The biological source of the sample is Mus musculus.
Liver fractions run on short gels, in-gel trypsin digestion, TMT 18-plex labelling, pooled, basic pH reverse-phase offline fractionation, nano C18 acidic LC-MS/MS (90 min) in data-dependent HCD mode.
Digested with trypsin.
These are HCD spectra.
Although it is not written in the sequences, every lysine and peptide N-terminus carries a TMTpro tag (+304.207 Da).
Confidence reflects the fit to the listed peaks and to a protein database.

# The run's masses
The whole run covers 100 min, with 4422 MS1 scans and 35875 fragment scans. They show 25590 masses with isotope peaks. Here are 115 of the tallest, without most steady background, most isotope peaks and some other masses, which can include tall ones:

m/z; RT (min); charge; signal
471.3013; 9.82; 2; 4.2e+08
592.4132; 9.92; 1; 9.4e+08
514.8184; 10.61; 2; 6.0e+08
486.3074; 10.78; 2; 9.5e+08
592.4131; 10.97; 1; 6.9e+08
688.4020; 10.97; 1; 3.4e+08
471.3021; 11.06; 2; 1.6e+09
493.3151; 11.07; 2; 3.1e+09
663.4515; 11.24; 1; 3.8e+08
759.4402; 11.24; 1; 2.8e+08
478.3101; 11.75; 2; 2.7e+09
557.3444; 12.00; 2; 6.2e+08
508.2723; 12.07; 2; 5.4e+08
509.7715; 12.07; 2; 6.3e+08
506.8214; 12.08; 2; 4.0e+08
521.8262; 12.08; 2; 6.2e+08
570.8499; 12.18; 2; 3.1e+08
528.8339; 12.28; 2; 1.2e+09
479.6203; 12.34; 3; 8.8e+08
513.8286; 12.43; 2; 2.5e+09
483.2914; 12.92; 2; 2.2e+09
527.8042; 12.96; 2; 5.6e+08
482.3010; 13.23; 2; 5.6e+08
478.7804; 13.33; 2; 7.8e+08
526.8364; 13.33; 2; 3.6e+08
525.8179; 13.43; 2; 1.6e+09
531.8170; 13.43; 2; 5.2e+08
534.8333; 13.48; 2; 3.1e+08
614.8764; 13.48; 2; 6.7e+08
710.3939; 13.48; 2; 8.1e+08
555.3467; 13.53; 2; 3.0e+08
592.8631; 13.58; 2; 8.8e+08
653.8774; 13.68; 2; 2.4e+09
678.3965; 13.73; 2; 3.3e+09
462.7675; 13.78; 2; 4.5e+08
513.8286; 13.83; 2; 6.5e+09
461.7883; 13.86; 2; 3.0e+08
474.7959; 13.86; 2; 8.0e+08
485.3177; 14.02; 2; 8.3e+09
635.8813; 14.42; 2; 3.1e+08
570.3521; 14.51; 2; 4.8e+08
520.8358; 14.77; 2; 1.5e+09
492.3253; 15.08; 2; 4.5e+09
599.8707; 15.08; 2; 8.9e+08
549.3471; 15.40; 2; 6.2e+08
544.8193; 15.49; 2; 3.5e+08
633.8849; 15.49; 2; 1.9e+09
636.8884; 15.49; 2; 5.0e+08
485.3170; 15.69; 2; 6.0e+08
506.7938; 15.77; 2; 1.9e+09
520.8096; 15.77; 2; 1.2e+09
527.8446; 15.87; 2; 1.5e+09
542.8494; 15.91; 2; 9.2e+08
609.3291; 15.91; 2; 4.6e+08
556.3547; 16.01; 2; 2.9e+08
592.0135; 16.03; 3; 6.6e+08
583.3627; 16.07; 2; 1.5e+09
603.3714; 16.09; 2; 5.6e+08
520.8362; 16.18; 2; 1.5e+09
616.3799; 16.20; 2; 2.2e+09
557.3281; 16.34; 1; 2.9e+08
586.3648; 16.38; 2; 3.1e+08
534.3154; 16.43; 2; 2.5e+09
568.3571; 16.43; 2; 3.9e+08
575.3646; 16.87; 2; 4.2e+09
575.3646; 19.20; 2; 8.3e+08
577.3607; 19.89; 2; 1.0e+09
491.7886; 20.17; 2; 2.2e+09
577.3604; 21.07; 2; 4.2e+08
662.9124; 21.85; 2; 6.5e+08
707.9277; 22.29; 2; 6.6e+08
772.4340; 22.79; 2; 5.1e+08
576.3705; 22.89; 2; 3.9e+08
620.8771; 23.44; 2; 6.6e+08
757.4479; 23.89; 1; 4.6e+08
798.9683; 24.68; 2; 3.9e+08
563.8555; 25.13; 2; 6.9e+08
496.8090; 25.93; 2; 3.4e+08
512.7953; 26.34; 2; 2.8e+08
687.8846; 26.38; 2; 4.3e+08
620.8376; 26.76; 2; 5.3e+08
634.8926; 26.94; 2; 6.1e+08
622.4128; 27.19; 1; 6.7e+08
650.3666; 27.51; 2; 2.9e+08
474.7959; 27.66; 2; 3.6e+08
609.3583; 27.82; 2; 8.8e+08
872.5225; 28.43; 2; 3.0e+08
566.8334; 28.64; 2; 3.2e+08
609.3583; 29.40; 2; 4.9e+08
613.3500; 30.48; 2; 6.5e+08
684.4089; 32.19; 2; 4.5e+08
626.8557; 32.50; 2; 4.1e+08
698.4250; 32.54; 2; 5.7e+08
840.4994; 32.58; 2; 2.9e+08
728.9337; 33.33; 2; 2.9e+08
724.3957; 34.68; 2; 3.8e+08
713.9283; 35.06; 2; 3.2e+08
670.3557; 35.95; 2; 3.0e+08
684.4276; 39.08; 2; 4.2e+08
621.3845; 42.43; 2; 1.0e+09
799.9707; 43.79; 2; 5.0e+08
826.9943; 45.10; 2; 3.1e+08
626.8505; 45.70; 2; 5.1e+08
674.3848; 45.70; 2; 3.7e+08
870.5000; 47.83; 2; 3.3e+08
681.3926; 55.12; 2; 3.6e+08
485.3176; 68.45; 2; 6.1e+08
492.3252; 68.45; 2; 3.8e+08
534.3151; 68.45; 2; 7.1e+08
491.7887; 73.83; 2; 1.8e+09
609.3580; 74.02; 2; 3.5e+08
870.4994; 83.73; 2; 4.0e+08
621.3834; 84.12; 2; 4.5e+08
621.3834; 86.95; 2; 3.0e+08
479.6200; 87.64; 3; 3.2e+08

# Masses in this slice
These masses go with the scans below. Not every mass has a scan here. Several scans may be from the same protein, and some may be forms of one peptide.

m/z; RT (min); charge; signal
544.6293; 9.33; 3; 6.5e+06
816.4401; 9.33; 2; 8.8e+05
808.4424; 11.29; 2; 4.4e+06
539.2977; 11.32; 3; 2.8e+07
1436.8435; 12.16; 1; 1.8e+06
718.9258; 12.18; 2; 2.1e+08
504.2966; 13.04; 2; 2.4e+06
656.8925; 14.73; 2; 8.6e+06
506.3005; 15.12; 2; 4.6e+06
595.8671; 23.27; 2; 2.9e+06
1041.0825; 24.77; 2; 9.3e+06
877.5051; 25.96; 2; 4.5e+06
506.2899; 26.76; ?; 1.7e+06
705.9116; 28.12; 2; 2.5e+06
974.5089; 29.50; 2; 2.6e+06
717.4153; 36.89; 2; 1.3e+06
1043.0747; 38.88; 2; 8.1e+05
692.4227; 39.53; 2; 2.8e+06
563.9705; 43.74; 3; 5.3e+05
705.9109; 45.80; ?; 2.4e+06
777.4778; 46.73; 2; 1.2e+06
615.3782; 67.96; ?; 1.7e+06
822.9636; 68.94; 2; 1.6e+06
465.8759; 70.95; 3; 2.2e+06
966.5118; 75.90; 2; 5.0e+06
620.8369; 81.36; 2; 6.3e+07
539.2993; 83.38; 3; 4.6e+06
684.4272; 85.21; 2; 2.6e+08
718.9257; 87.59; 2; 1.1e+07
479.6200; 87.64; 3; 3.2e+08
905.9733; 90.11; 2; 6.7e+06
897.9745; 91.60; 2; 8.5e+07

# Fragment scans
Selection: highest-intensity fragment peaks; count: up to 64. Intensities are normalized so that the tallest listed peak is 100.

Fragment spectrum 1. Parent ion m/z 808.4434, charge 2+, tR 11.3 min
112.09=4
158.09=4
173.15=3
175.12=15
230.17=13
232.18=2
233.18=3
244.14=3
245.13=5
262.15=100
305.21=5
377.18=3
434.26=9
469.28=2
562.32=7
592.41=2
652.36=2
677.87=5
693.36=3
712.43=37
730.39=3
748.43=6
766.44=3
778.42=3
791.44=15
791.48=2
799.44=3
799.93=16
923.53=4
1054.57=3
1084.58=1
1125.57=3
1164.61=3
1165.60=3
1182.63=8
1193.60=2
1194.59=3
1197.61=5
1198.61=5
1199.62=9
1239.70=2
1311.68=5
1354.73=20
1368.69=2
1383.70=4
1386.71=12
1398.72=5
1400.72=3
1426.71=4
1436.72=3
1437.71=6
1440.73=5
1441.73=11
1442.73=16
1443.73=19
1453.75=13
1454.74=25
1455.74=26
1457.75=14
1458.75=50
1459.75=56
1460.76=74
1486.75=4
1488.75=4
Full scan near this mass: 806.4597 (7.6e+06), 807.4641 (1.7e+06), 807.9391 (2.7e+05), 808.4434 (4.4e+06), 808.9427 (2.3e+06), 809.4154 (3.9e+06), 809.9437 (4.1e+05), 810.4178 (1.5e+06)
Matched peaks:
175.12  y1+
262.15  y2+
377.18  y3+
923.53  y5+
1054.57  y6+
1182.63  y7+
434.26  b1+
562.32  b2+
693.36  b3+
1239.70  b5+
1354.73  b6+
677.87  b6++
158.09  y1-NH3+
244.14  y2-H2O+
245.13  y2-NH3+
1164.61  y7-H2O+
1165.60  y7-NH3+
799.44  parent-H2O++
799.93  parent-NH3++
112.09  imm(R-NH3)
305.21  tag ion
First choice: EQMKNDSR [99%]
Protein: Asparagine--tRNA ligase, cytoplasmic (Nars1, Q8BP47)

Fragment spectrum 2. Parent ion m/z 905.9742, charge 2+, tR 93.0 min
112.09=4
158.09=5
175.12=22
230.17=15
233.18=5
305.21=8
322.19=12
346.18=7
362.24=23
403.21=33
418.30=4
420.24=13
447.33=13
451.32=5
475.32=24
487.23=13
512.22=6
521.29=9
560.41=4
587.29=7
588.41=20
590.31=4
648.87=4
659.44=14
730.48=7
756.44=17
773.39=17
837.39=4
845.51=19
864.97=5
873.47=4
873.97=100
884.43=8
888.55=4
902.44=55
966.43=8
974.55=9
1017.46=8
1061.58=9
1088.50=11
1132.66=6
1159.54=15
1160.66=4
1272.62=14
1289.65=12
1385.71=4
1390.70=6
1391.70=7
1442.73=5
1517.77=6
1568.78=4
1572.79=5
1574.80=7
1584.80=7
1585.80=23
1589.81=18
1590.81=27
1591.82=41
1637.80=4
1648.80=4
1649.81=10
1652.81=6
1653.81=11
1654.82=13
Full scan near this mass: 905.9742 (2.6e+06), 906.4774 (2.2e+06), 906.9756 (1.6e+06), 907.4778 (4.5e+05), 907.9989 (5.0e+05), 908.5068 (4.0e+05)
Matched peaks:
175.12  y1+
346.18  y3+
837.39  y8+
966.43  y9+
362.24  b1+
475.32  b2+
588.41  b3+
659.44  b4+
730.48  b5+
845.51  b6+
974.55  b7+
1061.58  b8+
1160.66  b9+
158.09  y1-NH3+
587.29  y6-CH4SO+
773.39  y8-CH4SO+
902.44  y9-CH4SO+
1017.46  y10-CH4SO+
1088.50  y11-CH4SO+
1159.54  y12-CH4SO+
1272.62  y13-CH4SO+
1385.71  y14-CH4SO+
447.33  a2+
560.41  a3+
1132.66  a9+
873.97  parent-CH4SO++
112.09  imm(R-NH3)
305.21  tag ion
First choice: GILAADESVGTM(+15.99)GNR [98%]
Protein: Fructose-bisphosphate aldolase B (Aldob, Q91Y97)

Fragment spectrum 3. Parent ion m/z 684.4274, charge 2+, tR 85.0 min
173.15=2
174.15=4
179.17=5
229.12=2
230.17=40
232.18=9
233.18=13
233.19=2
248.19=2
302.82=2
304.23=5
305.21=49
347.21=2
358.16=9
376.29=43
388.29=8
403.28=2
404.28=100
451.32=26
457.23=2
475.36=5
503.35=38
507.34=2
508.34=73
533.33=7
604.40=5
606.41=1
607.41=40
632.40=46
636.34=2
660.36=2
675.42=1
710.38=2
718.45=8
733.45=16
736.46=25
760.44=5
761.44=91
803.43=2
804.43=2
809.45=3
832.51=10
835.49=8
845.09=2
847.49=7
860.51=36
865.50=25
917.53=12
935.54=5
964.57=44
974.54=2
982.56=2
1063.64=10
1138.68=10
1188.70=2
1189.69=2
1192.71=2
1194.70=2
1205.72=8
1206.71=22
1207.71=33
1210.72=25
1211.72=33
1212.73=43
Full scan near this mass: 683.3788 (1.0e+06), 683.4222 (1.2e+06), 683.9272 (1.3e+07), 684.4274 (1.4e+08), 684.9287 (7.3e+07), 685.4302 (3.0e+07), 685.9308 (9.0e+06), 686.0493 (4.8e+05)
Matched peaks:
451.32  y1+
508.34  y2+
607.41  y3+
736.46  y4+
865.50  y5+
964.57  y6+
404.28  b1+
503.35  b2+
632.40  b3+
761.44  b4+
860.51  b5+
917.53  b6+
718.45  y4-H2O+
847.49  y5-H2O+
376.29  a1+
475.36  a2+
604.40  a3+
733.45  a4+
832.51  a5+
675.42  parent-H2O++
229.12  VE internal
358.16  VEE internal
457.23  VEEV internal
305.21  tag ion
First choice: VVEEVGK [99%]
Protein: Cytosolic 10-formyltetrahydrofolate dehydrogenase (Aldh1l1, Q8R0Y6)

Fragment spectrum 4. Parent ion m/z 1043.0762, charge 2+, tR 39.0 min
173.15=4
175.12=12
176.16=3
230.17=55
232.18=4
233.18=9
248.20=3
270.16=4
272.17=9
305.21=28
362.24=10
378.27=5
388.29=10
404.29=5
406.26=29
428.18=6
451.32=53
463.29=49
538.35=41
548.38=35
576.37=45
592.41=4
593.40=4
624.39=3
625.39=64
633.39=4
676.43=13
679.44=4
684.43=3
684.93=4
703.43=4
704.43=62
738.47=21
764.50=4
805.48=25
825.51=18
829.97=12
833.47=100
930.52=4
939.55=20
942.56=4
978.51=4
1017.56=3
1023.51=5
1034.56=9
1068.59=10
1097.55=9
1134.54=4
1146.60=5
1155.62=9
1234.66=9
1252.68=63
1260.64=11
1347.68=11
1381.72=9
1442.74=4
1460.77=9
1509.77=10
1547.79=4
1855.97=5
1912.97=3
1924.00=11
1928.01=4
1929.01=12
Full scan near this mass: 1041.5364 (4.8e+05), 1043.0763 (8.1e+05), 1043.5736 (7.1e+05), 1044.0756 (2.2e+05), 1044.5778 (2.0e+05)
Matched peaks:
451.32  y1+
538.35  y2+
625.39  y3+
738.47  y4+
825.51  y5+
939.55  y6+
1068.59  y7+
1155.62  y8+
1252.68  y9+
1381.72  y10+
1509.77  y11+
406.26  b1+
463.29  b2+
576.37  b3+
704.43  b4+
833.47  b5+
930.52  b6+
1017.56  b7+
1146.60  b8+
1260.64  b9+
1347.68  b10+
1460.77  b11+
1547.79  b12+
1234.66  y9-H2O+
378.27  a1+
548.38  a3+
676.43  a4+
805.48  a5+
1034.56  parent-NH3++
428.18  PSEN internal
305.21  tag ion
First choice: TGIQEPSENSLSSK [99%]
Protein: Angiopoietin-related protein 3 (Angptl3, Q9R182)

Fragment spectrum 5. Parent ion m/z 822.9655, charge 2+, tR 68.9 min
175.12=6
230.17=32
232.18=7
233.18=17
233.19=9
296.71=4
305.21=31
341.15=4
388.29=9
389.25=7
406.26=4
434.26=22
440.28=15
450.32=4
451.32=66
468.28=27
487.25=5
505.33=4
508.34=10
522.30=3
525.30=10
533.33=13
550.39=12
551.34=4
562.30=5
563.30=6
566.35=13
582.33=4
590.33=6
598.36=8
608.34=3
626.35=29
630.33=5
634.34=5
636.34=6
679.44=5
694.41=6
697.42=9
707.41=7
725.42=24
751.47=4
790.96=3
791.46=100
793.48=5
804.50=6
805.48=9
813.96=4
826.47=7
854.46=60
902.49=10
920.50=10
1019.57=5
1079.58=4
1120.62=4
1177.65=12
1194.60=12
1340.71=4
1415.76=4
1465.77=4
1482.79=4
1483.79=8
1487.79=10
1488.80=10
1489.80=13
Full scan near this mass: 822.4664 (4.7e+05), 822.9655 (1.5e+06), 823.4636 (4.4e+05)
Matched peaks:
451.32  y1+
566.35  y2+
694.41  y3+
791.46  y4+
920.50  y5+
1019.57  y6+
1120.62  y7+
1177.65  y8+
468.28  b1+
525.30  b2+
626.35  b3+
725.42  b4+
854.46  b5+
1079.58  b7+
1194.60  b8+
902.49  y5-H2O+
608.34  b3-H2O+
707.41  b4-H2O+
440.28  a1+
598.36  a3+
697.42  a4+
826.47  a5+
813.96  parent-H2O++
341.15  PQD internal
305.21  tag ion
First choice: YGTVEPQDK [99%]
Protein: Vacuolar protein sorting-associated protein 18 homolog (Vps18, Q8R307)

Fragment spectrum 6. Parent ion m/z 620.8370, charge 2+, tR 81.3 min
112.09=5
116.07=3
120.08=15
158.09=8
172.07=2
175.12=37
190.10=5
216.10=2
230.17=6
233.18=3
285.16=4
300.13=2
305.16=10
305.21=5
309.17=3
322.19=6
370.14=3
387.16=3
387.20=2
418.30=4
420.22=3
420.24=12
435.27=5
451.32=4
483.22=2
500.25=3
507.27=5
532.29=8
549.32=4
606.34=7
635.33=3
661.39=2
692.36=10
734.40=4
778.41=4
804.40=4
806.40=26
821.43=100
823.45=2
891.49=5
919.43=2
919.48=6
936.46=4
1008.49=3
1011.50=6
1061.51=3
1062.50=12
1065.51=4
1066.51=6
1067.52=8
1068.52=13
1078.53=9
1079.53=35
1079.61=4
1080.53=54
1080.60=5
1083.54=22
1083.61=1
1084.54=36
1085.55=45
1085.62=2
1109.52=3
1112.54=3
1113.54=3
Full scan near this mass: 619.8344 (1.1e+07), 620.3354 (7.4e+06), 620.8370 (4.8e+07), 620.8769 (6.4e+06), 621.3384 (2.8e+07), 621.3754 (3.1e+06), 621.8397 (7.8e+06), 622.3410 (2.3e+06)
Matched peaks:
175.12  y1+
322.19  y2+
435.27  y3+
549.32  y4+
606.34  y5+
734.40  y6+
821.43  y7+
420.24  b1+
507.27  b2+
635.33  b3+
692.36  b4+
806.40  b5+
919.48  b6+
158.09  y1-NH3+
305.16  y2-NH3+
532.29  y4-NH3+
804.40  y7-NH3+
778.41  a5+
891.49  a6+
172.07  GN internal
216.10  SQ internal
285.16  GNL internal
300.13  QGN internal
387.16  SQGN internal
112.09  imm(R-NH3)
120.08  imm(F)
305.21  tag ion
First choice: DSQGNLFR [99%]
Protein: Fructose-bisphosphate aldolase B (Aldob, Q91Y97)

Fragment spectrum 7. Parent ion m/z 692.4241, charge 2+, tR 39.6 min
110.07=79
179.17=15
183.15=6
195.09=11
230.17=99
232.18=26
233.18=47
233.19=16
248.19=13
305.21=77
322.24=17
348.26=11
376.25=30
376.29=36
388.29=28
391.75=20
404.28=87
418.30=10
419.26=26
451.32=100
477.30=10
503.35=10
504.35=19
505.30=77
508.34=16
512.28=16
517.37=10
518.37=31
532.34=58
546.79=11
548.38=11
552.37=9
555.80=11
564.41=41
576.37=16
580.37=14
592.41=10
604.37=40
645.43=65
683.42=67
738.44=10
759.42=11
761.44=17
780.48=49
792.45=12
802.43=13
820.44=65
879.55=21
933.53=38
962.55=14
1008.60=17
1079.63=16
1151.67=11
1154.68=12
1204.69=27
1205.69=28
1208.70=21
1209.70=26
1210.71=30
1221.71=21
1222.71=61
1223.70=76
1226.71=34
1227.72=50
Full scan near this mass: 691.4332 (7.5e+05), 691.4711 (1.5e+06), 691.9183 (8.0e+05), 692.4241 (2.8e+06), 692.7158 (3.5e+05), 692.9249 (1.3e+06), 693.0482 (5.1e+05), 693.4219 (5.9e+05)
Matched peaks:
451.32  y1+
564.41  y2+
780.48  y4+
879.55  y5+
1008.60  y6+
376.25  b1+
505.30  b2+
604.37  b3+
820.44  b5+
933.53  b6+
802.43  b5-H2O+
348.26  a1+
477.30  a2+
576.37  a3+
792.45  a5+
683.42  parent-H2O++
305.21  tag ion
First choice: AEVSELK [98%]
Protein: Tropomyosin alpha-4 chain (Tpm4, Q6IRU2) (or a close relative)

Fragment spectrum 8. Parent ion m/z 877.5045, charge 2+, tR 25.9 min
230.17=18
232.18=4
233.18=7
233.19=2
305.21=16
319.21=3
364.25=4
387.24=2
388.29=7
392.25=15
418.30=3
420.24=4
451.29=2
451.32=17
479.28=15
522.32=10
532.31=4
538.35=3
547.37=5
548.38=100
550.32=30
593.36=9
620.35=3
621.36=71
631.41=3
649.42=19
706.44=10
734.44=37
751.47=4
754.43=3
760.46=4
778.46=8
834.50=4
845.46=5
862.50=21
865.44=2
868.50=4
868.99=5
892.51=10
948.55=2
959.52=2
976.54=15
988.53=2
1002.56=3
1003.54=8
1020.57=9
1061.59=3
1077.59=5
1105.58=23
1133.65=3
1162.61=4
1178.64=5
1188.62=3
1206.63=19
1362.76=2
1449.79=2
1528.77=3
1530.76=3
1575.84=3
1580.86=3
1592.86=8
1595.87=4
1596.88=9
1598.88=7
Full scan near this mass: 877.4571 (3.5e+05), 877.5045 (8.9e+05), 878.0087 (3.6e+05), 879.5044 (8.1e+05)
Matched peaks:
451.32  y1+
548.38  y2+
649.42  y3+
778.46  y4+
892.51  y5+
1020.57  y6+
1133.65  y7+
1362.76  y10+
392.25  b1+
479.28  b2+
550.32  b3+
621.36  b4+
734.44  b5+
862.50  b6+
976.54  b7+
1105.58  b8+
1206.63  b9+
631.41  y3-H2O+
760.46  y4-H2O+
1002.56  y6-H2O+
1003.54  y6-NH3+
532.31  b3-H2O+
959.52  b7-NH3+
1188.62  b9-H2O+
364.25  a1+
451.29  a2+
522.32  a3+
593.36  a4+
706.44  a5+
834.50  a6+
948.55  a7+
1077.59  a8+
1178.64  a9+
868.50  parent-H2O++
868.99  parent-NH3++
305.21  tag ion
First choice: SSAAIQNETPK [99%]
Protein: Protein FAM76B (Fam76b, Q80XP8)

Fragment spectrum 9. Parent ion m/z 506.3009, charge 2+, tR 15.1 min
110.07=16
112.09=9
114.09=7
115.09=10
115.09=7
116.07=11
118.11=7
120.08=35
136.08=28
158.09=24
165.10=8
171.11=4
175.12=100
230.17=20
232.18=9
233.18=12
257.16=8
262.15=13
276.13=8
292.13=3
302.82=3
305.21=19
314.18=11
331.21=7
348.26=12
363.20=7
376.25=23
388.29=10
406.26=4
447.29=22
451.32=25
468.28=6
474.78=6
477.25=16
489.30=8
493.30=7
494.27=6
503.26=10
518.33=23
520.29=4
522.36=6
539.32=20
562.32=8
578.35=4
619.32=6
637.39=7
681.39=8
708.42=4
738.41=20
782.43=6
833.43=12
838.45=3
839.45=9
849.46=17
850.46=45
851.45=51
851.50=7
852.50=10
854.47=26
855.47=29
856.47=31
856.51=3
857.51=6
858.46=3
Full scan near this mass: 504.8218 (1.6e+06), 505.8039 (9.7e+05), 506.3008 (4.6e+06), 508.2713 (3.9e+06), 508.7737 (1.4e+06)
Matched peaks:
175.12  y1+
331.21  y3+
494.27  y4+
376.25  b1+
447.29  b2+
518.33  b3+
681.39  b4+
738.41  b5+
158.09  y1-NH3+
257.16  y2-NH3+
314.18  y3-NH3+
477.25  y4-NH3+
619.32  y6-NH3+
348.26  a1+
292.13  AYG internal
112.09  imm(R-NH3)
136.08  imm(Y)
305.21  tag ion
First choice: AAAYGVR [99%]
Protein: Hormone-sensitive lipase (Lipe, P54310)

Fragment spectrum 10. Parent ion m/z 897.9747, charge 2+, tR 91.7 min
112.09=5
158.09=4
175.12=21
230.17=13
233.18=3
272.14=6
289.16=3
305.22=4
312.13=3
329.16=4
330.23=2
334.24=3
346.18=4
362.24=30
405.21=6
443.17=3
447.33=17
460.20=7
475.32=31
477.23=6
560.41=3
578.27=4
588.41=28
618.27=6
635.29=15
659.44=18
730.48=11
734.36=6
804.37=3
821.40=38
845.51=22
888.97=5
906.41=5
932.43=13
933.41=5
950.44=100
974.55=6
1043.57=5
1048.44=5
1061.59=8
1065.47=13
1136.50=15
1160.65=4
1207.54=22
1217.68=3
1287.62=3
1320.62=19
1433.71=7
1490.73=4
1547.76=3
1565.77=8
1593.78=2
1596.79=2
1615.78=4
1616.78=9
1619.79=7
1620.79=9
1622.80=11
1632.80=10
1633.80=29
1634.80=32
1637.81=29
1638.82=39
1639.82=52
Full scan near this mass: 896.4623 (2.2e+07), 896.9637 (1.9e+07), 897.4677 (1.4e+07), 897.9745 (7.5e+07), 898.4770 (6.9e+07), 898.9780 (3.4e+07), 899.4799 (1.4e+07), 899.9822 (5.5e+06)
Compared with scan 2, this peptide measures about 16.00 Da lighter. Recurring here: scan 2's b4+, b5+, b6+, b7+, b8+, b9+, y1+ and y3+. Shifted by that mass: scan 2's y8+ to 821.40, y9+ to 950.44.
Matched peaks:
175.12  y1+
289.16  y2+
346.18  y3+
477.23  y4+
578.27  y5+
635.29  y6+
734.36  y7+
821.40  y8+
950.44  y9+
1065.47  y10+
1136.50  y11+
1207.54  y12+
1320.62  y13+
1433.71  y14+
362.24  b1+
475.32  b2+
588.41  b3+
659.44  b4+
730.48  b5+
845.51  b6+
974.55  b7+
1061.59  b8+
1160.65  b9+
1217.68  b10+
158.09  y1-NH3+
272.14  y2-NH3+
329.16  y3-NH3+
460.20  y4-NH3+
618.27  y6-NH3+
804.37  y8-NH3+
932.43  y9-H2O+
933.41  y9-NH3+
1048.44  y10-NH3+
1043.57  b8-H2O+
334.24  a1+
447.33  a2+
560.41  a3+
888.97  parent-H2O++
112.09  imm(R-NH3)
305.22  tag ion
First choice: GILAADESVGTMGNR [99%]
Protein: Fructose-bisphosphate aldolase B (Aldob, Q91Y97)

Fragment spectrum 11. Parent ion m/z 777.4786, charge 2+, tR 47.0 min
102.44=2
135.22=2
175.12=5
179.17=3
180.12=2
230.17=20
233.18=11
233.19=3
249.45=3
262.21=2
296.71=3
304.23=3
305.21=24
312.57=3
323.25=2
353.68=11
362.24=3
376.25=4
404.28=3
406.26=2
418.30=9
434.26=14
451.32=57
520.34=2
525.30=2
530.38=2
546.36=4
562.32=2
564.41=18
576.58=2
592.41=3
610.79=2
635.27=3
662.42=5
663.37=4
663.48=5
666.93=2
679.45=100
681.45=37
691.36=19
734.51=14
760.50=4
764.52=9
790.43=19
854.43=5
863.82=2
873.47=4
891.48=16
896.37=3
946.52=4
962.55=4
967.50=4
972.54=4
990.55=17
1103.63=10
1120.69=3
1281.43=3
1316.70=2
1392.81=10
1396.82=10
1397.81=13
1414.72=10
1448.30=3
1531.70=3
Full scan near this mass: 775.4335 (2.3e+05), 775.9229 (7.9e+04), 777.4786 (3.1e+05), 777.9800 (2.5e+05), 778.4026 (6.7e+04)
Matched peaks:
451.32  y1+
564.41  y2+
663.48  y3+
764.52  y4+
1120.69  y7+
434.26  b1+
562.32  b2+
691.36  b3+
790.43  b4+
891.48  b5+
990.55  b6+
1103.63  b7+
873.47  b5-H2O+
972.54  b6-H2O+
406.26  a1+
663.37  a3+
962.55  a6+
305.21  tag ion
First choice: EQEVTVLK [99%]
Protein: Myosin-11 (Myh11, O08638)

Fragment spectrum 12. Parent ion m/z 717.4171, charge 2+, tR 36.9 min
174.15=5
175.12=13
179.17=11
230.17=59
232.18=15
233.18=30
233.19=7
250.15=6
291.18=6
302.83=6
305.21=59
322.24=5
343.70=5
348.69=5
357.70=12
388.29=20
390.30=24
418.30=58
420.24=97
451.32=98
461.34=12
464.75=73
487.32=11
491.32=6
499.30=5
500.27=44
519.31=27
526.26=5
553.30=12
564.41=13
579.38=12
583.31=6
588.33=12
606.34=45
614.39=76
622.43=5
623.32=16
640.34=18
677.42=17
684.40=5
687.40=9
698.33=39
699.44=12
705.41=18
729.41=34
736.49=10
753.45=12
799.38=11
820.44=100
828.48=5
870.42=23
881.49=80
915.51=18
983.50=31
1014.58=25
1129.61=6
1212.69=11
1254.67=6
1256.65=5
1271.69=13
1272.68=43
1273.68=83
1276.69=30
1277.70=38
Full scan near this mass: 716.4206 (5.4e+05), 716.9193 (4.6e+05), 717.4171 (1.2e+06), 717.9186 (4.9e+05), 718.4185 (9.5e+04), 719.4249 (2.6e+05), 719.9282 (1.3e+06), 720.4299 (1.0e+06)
Matched peaks:
451.32  y1+
564.41  y2+
736.49  y4+
1014.58  y6+
420.24  b1+
583.31  b2+
698.33  b3+
799.38  b4+
870.42  b5+
983.50  b6+
305.21  tag ion
First choice: DYDTALK [99%]
Protein: N-alpha-acetyltransferase 16, NatA auxiliary subunit (Naa16, Q9DBB4) (or a close relative)

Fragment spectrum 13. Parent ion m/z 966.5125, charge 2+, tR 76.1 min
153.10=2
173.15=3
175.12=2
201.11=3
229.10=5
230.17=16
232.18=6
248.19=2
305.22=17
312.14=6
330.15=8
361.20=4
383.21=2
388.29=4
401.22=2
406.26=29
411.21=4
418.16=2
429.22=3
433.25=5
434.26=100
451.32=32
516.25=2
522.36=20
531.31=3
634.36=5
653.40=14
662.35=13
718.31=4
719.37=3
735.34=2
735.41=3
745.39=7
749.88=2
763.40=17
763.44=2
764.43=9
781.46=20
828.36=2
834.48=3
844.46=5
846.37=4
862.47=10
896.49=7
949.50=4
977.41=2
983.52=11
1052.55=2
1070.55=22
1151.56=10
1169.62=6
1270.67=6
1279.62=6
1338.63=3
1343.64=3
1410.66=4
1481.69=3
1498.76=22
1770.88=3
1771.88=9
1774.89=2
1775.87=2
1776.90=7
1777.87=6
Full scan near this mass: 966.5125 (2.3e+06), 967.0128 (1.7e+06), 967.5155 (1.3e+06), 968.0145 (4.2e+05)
Matched peaks:
451.32  y1+
522.36  y2+
653.40  y3+
781.46  y4+
896.49  y5+
983.52  y6+
1070.55  y7+
1169.62  y8+
1270.67  y9+
1498.76  y11+
749.88  y11++
434.26  b1+
531.31  b2+
662.35  b3+
763.40  b4+
862.47  b5+
949.50  b6+
1151.56  b8+
1279.62  b9+
1410.66  b10+
1481.69  b11+
763.44  y4-H2O+
764.43  y4-NH3+
1052.55  y7-H2O+
745.39  b4-H2O+
844.46  b5-H2O+
406.26  a1+
634.36  a3+
735.41  a4+
834.48  a5+
201.11  PM-CO internal
229.10  PM internal
312.14  PMT-H2O internal
330.15  PMT internal
418.16  SSDQ internal
429.22  PMTV internal
516.25  PMTVS internal
305.22  tag ion
First choice: EPMTVSSDQMAK [99%]
Protein: Carbonic anhydrase 3 (Ca3, P16015)

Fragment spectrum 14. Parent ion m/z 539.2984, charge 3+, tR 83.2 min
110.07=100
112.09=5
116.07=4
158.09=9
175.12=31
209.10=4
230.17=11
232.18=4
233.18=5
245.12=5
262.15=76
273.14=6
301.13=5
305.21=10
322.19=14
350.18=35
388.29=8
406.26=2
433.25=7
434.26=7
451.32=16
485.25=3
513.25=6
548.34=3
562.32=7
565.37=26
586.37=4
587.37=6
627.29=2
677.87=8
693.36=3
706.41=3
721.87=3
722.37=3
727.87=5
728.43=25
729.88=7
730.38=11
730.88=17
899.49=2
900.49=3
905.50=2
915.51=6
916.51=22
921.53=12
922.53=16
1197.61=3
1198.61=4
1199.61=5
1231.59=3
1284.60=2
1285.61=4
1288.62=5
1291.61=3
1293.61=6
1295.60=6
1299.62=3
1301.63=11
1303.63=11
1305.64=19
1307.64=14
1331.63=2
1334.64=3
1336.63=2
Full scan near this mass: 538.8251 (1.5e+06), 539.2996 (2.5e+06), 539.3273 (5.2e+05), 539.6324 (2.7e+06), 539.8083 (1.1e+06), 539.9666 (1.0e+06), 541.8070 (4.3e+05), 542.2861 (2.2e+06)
Same neutral mass as scan 1, in a different charge state, but 72 min later. Recurring here: that scan's b1+, b2+, b3+, b6++, y1+ and y2+.
Matched peaks:
175.12  y1+
262.15  y2+
434.26  b1+
562.32  b2+
693.36  b3+
677.87  b6++
158.09  y1-NH3+
245.12  y2-NH3+
406.26  a1+
112.09  imm(R-NH3)
305.21  tag ion
First choice: EQMKNDSR [99%]
Protein: Asparagine--tRNA ligase, cytoplasmic (Nars1, Q8BP47)

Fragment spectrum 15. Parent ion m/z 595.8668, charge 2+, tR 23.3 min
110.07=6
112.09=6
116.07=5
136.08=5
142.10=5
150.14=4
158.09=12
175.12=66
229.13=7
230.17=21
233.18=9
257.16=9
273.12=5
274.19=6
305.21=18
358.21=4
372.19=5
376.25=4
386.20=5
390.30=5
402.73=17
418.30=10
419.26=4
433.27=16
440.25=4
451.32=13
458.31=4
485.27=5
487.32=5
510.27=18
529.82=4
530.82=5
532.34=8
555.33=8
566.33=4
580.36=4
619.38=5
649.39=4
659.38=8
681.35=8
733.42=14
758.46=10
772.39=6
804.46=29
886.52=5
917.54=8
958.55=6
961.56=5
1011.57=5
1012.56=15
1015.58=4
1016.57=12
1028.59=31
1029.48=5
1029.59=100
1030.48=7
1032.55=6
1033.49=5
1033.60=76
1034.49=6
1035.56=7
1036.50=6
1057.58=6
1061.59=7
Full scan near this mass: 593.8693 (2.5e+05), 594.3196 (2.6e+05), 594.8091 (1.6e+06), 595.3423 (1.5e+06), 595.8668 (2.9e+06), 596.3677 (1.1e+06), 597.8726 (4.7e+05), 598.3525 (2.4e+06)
Matched peaks:
175.12  y1+
274.19  y2+
458.31  y4+
659.38  y6+
758.46  y7+
433.27  b1+
532.34  b2+
619.38  b3+
733.42  b4+
804.46  b5+
917.54  b6+
158.09  y1-NH3+
257.16  y2-NH3+
555.33  y5-NH3+
273.12  SNA internal
372.19  VSNA internal
386.20  SNAI internal
112.09  imm(R-NH3)
305.21  tag ion
First choice: QVSNAIVR [99%]
Protein: Myeloperoxidase (Mpo, P11247)

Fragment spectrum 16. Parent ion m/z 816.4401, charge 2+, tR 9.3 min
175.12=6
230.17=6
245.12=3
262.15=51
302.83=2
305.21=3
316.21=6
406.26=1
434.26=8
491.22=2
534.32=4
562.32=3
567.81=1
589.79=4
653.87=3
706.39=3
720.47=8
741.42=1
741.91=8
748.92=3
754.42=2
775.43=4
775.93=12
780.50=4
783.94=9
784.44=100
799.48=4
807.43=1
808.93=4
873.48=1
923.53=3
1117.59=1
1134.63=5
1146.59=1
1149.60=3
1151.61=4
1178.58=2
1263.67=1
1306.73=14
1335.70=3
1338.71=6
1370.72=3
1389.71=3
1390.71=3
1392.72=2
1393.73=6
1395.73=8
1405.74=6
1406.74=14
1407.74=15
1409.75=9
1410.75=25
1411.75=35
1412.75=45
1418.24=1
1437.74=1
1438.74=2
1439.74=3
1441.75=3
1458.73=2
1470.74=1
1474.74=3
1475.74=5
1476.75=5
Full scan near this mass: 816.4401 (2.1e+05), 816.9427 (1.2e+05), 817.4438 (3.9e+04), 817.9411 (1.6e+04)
Against scan 14, this peptide measures about 15.99 Da heavier. Recurring here: that scan's b1+, b2+, y1+ and y2+.
Matched peaks:
175.12  y1+
262.15  y2+
491.22  y4+
923.53  y5+
434.26  b1+
562.32  b2+
1370.72  b6+
245.12  y2-NH3+
1134.63  y7-CH4SO+
1306.73  b6-CH4SO+
1439.74  b7-H2O+
406.26  a1+
534.32  a2+
784.44  parent-CH4SO++
807.43  parent-H2O++
305.21  tag ion
First choice: EQM(+15.99)KNDSR [99%]
Protein: Asparagine--tRNA ligase, cytoplasmic (Nars1, Q8BP47)

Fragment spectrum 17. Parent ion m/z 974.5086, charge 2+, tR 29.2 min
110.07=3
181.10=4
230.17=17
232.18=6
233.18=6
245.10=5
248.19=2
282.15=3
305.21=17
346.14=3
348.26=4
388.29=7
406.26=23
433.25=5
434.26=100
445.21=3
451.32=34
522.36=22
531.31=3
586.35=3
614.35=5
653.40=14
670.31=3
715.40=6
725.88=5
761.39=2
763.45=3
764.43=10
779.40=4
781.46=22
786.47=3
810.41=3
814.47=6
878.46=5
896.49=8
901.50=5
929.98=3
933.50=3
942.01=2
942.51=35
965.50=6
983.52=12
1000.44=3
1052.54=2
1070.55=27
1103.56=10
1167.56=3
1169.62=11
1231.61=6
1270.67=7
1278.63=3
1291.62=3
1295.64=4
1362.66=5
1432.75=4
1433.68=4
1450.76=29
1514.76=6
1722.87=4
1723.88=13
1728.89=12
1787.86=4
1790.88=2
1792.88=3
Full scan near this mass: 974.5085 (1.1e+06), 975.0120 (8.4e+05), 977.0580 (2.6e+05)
Compared with scan 13, this peptide measures about 15.99 Da heavier. Shared peaks include scan 13's y2+, y3+, y4+, y5+, y6+, y7+, y8+ and y9+. Shifted by that mass: that scan's b4+ to 779.40, b5+ to 878.46, b6+ to 965.50, b8+ to 1167.56, y11+ to 1514.76.
Matched peaks:
451.32  y1+
522.36  y2+
653.40  y3+
781.46  y4+
896.49  y5+
983.52  y6+
1070.55  y7+
1169.62  y8+
1270.67  y9+
1514.76  y11+
434.26  b1+
531.31  b2+
779.40  b4+
878.46  b5+
965.50  b6+
1052.54  b7+
1167.56  b8+
763.45  y4-H2O+
764.43  y4-NH3+
1450.76  y11-CH4SO+
614.35  b3-CH4SO+
715.40  b4-CH4SO+
761.39  b4-H2O+
814.47  b5-CH4SO+
901.50  b6-CH4SO+
1103.56  b8-CH4SO+
1231.61  b9-CH4SO+
1362.66  b10-CH4SO+
406.26  a1+
942.51  parent-CH4SO++
245.10  PM(+15.99) internal
346.14  PM(+15.99)T internal
445.21  PM(+15.99)TV internal
305.21  tag ion
First choice: EPM(+15.99)TVSSDQMAK [99%]
Protein: Carbonic anhydrase 3 (Ca3, P16015)

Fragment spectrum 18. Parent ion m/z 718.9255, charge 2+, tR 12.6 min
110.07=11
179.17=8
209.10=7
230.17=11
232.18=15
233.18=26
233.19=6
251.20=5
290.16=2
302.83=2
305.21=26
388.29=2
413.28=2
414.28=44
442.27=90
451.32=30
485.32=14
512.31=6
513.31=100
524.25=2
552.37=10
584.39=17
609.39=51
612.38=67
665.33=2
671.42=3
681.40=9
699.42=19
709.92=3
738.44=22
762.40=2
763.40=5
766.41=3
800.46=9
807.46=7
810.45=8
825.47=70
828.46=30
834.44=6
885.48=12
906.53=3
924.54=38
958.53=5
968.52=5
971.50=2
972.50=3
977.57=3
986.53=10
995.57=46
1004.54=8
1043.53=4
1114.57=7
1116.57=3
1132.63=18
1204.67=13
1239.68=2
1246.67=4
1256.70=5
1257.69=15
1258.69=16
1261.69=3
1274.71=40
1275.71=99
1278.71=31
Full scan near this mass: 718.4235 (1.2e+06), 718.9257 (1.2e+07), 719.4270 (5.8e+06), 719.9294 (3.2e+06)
Matched peaks:
451.32  y1+
552.37  y2+
609.39  y3+
738.44  y4+
825.47  y5+
924.54  y6+
995.57  y7+
442.27  b1+
513.31  b2+
612.38  b3+
699.42  b4+
828.46  b5+
885.48  b6+
986.53  b7+
807.46  y5-H2O+
906.53  y6-H2O+
977.57  y7-H2O+
681.40  b4-H2O+
810.45  b5-H2O+
968.52  b7-H2O+
414.28  a1+
485.32  a2+
584.39  a3+
671.42  a4+
800.46  a5+
958.53  a7+
709.92  parent-H2O++
110.07  imm(H)
305.21  tag ion
First choice: HAVSEGTK [99%]
Protein: Histone H2B type 1-C/E/G (H2bc4, Q6ZWY9) (or a close relative)

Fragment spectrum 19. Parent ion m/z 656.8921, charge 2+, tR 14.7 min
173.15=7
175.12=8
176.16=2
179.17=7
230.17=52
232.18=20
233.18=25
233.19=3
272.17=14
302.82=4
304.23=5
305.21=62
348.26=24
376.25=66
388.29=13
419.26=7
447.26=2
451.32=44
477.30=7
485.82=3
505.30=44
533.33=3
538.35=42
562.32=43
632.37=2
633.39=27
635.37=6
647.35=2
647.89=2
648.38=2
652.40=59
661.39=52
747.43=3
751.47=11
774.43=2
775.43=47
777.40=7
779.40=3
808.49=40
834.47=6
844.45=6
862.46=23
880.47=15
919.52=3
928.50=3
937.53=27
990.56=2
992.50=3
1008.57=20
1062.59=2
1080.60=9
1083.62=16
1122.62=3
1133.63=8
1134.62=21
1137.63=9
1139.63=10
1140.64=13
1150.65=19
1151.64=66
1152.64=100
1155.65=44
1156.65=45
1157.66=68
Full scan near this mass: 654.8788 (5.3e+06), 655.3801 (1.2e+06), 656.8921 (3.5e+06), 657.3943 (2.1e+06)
Matched peaks:
451.32  y1+
538.35  y2+
652.40  y3+
751.47  y4+
808.49  y5+
937.53  y6+
376.25  b1+
505.30  b2+
562.32  b3+
661.39  b4+
775.43  b5+
862.46  b6+
635.37  y3-NH3+
919.52  y6-H2O+
844.45  b6-H2O+
348.26  a1+
477.30  a2+
633.39  a4+
747.43  a5+
834.47  a6+
647.89  parent-H2O++
648.38  parent-NH3++
305.21  tag ion
First choice: AEGVNSK [99%]
Protein: Translation initiation factor eIF2B subunit epsilon (Eif2b5, Q8CHW4)

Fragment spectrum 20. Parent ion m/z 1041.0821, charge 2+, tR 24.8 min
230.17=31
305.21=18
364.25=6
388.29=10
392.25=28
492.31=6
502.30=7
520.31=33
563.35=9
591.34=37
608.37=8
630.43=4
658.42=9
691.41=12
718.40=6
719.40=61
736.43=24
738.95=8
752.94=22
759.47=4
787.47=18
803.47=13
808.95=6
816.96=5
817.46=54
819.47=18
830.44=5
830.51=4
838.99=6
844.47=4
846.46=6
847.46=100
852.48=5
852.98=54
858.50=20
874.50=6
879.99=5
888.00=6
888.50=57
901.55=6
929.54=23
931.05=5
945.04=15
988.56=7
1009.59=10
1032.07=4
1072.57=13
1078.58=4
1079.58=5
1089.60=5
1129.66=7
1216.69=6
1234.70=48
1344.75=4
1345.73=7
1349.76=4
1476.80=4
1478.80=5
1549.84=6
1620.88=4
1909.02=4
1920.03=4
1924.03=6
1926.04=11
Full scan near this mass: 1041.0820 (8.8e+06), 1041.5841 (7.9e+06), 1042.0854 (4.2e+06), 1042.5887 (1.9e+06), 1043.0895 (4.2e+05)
Matched peaks:
1009.59  y7+
1234.70  y9+
392.25  b1+
520.31  b2+
591.34  b3+
719.40  b4+
847.46  b5+
1072.57  b7+
752.94  b8++
817.46  b9++
852.98  b10++
888.50  b11++
945.04  b12++
988.56  b13++
1216.69  y9-H2O+
1344.75  y10-H2O+
1345.73  y10-NH3+
502.30  b2-H2O+
830.44  b5-NH3+
808.95  b9-NH3++
844.47  b10-NH3++
879.99  b11-NH3++
364.25  a1+
492.31  a2+
563.35  a3+
691.41  a4+
819.47  a5+
1032.07  parent-H2O++
658.42  PQK internal
787.47  PQKE internal
858.50  PQKEA internal
929.54  PQKEAA internal
305.21  tag ion
First choice: SQAQQPQKEAALSS [99%]
Protein: Protein LSM12 (Lsm12, Q9D0R8)

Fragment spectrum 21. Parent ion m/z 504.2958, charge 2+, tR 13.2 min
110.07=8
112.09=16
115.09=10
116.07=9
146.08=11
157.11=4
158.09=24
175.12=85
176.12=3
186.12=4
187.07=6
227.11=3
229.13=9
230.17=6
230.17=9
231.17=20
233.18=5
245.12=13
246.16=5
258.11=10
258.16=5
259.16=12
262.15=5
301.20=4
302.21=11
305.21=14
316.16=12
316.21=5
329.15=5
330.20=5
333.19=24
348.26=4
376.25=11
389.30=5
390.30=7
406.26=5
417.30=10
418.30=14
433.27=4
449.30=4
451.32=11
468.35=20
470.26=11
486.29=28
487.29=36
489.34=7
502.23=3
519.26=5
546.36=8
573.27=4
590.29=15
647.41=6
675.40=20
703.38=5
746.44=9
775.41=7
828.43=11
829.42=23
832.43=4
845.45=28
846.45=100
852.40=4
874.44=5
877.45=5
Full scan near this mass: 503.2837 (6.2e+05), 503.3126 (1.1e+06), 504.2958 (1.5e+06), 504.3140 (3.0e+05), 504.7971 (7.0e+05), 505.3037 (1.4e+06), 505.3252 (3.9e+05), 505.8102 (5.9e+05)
Matched peaks:
175.12  y1+
262.15  y2+
333.19  y3+
519.26  y5+
590.29  y6+
418.30  b1+
489.34  b2+
546.36  b3+
675.40  b4+
746.44  b5+
157.11  y1-H2O+
158.09  y1-NH3+
245.12  y2-NH3+
316.16  y3-NH3+
502.23  y5-NH3+
573.27  y6-NH3+
390.30  a1+
647.41  a4+
258.11  AGE internal
329.15  AGEA internal
112.09  imm(R-NH3)
305.21  tag ion
First choice: IAGEASR [99%]
Protein: Histone H2B type 1-C/E/G (H2bc4, Q6ZWY9) (or a close relative)

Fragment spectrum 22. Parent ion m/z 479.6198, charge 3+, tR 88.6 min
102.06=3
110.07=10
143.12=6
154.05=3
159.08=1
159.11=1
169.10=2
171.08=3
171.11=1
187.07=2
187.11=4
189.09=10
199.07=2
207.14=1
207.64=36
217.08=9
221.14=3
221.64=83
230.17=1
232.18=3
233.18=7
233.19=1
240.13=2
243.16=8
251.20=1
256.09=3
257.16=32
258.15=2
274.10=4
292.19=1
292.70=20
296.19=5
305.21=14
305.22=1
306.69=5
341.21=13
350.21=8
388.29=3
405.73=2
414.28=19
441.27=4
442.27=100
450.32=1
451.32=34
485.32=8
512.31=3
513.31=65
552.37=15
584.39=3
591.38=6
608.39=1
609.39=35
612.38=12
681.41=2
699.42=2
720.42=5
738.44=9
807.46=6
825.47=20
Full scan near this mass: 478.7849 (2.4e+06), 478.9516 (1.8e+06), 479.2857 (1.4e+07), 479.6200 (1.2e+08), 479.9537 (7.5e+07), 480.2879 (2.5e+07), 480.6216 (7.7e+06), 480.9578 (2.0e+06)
Same neutral mass as scan 18, at another charge, but 76 min later. The peaks in common include that scan's b2+, b3+, b4+, y1+, y2+, y3+, y4+ and y5+.
Matched peaks:
451.32  y1+
552.37  y2+
609.39  y3+
738.44  y4+
825.47  y5+
442.27  b1+
221.64  b1++
513.31  b2+
257.16  b2++
612.38  b3+
306.69  b3++
699.42  b4+
350.21  b4++
591.38  y3-H2O+
296.19  y3-H2O++
720.42  y4-H2O+
807.46  y5-H2O+
681.41  b4-H2O+
341.21  b4-H2O++
405.73  b5-H2O++
414.28  a1+
485.32  a2+
584.39  a3+
143.12  AV-CO internal
159.08  GT internal
159.11  VS-CO internal
169.10  VS-H2O internal
171.11  AV internal
187.07  EG internal
187.11  VS internal
189.09  SE-CO internal
199.07  SE-H2O internal
217.08  SE internal
240.13  AVS-H2O internal
256.09  SEG-H2O internal
258.15  AVS internal
274.10  SEG internal
102.06  imm(E)
110.07  imm(H)
305.21  tag ion
First choice: HAVSEGTK [99%]
Protein: Histone H2B type 1-C/E/G (H2bc4, Q6ZWY9) (or a close relative)

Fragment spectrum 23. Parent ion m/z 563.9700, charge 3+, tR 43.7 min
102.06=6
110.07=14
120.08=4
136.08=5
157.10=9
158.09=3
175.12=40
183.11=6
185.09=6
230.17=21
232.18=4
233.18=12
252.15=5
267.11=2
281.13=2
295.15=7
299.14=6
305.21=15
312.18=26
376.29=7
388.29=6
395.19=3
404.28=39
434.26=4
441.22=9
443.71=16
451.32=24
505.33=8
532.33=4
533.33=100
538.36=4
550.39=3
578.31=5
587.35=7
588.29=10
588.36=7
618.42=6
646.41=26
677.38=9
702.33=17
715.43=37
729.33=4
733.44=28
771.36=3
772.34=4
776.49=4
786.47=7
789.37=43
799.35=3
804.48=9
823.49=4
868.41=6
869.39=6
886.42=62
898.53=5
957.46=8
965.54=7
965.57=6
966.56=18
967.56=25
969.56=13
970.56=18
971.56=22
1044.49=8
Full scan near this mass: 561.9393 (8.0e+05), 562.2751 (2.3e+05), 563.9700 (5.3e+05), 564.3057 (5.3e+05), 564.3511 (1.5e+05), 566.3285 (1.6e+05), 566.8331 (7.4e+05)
Matched peaks:
175.12  y1+
312.18  y2+
441.22  y3+
588.29  y4+
702.33  y5+
789.37  y6+
395.19  y6++
886.42  y7+
443.71  y7++
957.46  y8+
1044.49  y9+
404.28  b1+
533.33  b2+
646.41  b3+
733.44  b4+
804.48  b5+
158.09  y1-NH3+
295.15  y2-NH3+
771.36  y6-H2O+
772.34  y6-NH3+
868.41  y7-H2O+
869.39  y7-NH3+
715.43  b4-H2O+
786.47  b5-H2O+
970.56  b7-H2O+
376.29  a1+
505.33  a2+
618.42  a3+
776.49  a5+
157.10  PS-CO internal
185.09  PS internal
267.11  EH internal
281.13  PSN-H2O internal
299.14  PSN internal
102.06  imm(E)
110.07  imm(H)
120.08  imm(F)
305.21  tag ion
971.56  b7-H2O+ M+1
First choice: VEISAPSNFEHR [99%]
Protein: Serine/threonine-protein kinase PAK 4 (Pak4, Q8BTW9)

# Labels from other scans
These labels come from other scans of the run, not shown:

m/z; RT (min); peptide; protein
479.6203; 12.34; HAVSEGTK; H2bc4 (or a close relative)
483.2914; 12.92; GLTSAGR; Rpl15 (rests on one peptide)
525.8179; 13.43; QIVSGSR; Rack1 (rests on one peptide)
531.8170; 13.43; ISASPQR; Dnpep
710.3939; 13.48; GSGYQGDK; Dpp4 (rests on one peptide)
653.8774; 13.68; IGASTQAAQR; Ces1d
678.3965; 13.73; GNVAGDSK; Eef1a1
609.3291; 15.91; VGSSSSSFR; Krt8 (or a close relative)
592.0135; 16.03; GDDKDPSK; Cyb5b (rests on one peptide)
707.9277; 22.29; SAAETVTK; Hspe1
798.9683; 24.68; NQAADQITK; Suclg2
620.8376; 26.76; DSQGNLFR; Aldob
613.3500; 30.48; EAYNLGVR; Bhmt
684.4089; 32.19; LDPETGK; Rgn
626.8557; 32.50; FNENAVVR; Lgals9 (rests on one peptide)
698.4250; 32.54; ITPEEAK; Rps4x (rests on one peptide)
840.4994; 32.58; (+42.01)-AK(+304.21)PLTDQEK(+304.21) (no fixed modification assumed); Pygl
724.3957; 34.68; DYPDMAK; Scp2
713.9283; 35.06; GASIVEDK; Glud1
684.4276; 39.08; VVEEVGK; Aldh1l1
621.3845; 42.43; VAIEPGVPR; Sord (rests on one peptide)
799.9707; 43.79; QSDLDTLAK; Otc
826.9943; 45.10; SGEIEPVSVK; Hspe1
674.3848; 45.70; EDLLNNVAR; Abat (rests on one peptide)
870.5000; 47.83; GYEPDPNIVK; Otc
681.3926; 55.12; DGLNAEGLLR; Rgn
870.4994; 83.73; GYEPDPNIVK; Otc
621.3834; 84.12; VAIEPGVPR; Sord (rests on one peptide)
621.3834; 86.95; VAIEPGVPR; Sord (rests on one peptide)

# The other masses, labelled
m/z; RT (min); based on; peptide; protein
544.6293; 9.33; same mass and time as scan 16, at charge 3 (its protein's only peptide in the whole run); EQM(+15.99)KNDSR; Nars1 (rests on one peptide)
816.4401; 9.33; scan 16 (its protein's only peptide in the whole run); EQM(+15.99)KNDSR; Nars1 (rests on one peptide)
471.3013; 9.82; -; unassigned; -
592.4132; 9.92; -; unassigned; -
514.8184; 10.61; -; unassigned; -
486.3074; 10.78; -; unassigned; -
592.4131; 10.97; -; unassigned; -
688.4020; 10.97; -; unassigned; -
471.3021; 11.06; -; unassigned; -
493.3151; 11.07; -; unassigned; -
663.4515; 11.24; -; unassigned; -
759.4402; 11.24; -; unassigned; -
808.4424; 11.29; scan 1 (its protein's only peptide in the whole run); EQMKNDSR; Nars1 (rests on one peptide)
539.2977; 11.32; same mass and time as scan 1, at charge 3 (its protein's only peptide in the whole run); EQMKNDSR; Nars1 (rests on one peptide)
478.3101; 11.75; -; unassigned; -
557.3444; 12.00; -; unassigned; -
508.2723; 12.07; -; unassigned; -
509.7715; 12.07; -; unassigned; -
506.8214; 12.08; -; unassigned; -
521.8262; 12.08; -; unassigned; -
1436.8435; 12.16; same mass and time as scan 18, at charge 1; HAVSEGTK; H2bc4 (or a close relative)
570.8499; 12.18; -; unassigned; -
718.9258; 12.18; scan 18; HAVSEGTK; H2bc4 (or a close relative)
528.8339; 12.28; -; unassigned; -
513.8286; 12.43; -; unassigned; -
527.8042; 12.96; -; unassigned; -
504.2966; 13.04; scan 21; IAGEASR; H2bc4 (or a close relative)
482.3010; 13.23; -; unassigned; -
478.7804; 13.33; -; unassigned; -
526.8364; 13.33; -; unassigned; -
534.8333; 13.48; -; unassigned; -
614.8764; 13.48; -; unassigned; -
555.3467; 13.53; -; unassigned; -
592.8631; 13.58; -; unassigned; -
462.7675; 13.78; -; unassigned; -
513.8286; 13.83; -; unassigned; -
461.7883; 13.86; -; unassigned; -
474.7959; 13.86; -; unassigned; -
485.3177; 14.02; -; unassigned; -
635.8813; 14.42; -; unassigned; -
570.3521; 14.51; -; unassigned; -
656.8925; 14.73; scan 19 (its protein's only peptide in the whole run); AEGVNSK; Eif2b5 (rests on one peptide)
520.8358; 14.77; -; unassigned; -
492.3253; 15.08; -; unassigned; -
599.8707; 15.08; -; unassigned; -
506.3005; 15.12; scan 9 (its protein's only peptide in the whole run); AAAYGVR; Lipe (rests on one peptide)
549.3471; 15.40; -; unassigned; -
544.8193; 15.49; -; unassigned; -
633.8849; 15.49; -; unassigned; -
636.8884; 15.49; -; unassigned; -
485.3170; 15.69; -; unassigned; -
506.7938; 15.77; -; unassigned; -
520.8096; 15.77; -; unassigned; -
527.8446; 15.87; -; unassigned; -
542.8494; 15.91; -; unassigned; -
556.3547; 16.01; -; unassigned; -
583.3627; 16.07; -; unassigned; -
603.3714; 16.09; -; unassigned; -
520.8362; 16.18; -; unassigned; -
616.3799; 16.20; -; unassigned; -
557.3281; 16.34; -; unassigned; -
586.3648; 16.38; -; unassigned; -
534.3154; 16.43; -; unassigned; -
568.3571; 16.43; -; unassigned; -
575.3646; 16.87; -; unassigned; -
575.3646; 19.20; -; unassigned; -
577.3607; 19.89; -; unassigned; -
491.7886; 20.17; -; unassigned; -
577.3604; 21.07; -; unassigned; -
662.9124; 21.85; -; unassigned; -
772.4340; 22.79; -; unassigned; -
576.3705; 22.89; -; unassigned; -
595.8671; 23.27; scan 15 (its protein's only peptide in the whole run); QVSNAIVR; Mpo (rests on one peptide)
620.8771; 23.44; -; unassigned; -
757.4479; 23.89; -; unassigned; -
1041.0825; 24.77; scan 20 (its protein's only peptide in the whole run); SQAQQPQKEAALSS; Lsm12 (rests on one peptide)
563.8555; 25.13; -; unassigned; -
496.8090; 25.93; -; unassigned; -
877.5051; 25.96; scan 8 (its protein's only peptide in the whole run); SSAAIQNETPK; Fam76b (rests on one peptide)
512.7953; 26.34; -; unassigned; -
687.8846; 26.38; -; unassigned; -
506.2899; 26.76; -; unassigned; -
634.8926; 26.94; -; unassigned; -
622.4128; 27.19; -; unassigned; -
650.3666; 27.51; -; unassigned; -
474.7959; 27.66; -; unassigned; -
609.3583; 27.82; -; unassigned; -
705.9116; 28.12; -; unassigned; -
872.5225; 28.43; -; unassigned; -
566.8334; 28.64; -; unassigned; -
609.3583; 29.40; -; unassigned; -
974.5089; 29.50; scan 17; EPM(+15.99)TVSSDQMAK; Ca3
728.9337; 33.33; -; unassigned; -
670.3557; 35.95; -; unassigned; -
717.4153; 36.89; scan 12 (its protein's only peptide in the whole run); DYDTALK; Naa16 (or a close relative) (rests on one peptide)
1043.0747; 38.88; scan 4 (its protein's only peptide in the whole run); TGIQEPSENSLSSK; Angptl3 (rests on one peptide)
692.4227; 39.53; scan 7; AEVSELK; Tpm4 (or a close relative)
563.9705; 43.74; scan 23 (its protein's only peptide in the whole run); VEISAPSNFEHR; Pak4 (rests on one peptide)
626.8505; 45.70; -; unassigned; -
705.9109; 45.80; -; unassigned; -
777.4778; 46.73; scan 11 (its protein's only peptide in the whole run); EQEVTVLK; Myh11 (rests on one peptide)
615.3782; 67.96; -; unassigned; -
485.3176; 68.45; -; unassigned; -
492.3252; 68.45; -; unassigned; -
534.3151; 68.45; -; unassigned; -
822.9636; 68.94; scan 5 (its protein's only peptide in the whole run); YGTVEPQDK; Vps18 (rests on one peptide)
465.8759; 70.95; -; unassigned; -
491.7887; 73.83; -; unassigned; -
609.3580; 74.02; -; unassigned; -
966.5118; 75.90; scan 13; EPMTVSSDQMAK; Ca3
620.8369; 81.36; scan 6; DSQGNLFR; Aldob
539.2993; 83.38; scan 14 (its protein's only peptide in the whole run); EQMKNDSR; Nars1 (rests on one peptide)
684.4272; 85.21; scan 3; VVEEVGK; Aldh1l1
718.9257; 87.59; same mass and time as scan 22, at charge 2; HAVSEGTK; H2bc4 (or a close relative)
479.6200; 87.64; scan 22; HAVSEGTK; H2bc4 (or a close relative)
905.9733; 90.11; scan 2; GILAADESVGTM(+15.99)GNR; Aldob
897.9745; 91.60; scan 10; GILAADESVGTMGNR; Aldob

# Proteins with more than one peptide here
- Scans 2, 6 and 10: 2 peptides of Fructose-bisphosphate aldolase B (Aldob, Q91Y97). These scans cover residues 29-43 and 88-95 of its 364 residues.
- Scans 18, 21 and 22: 2 peptides of Histone H2B type 1-C/E/G (H2bc4, Q6ZWY9). These scans cover residues 74-80 and 110-117 of its 126 residues. Each could also come from a close relative.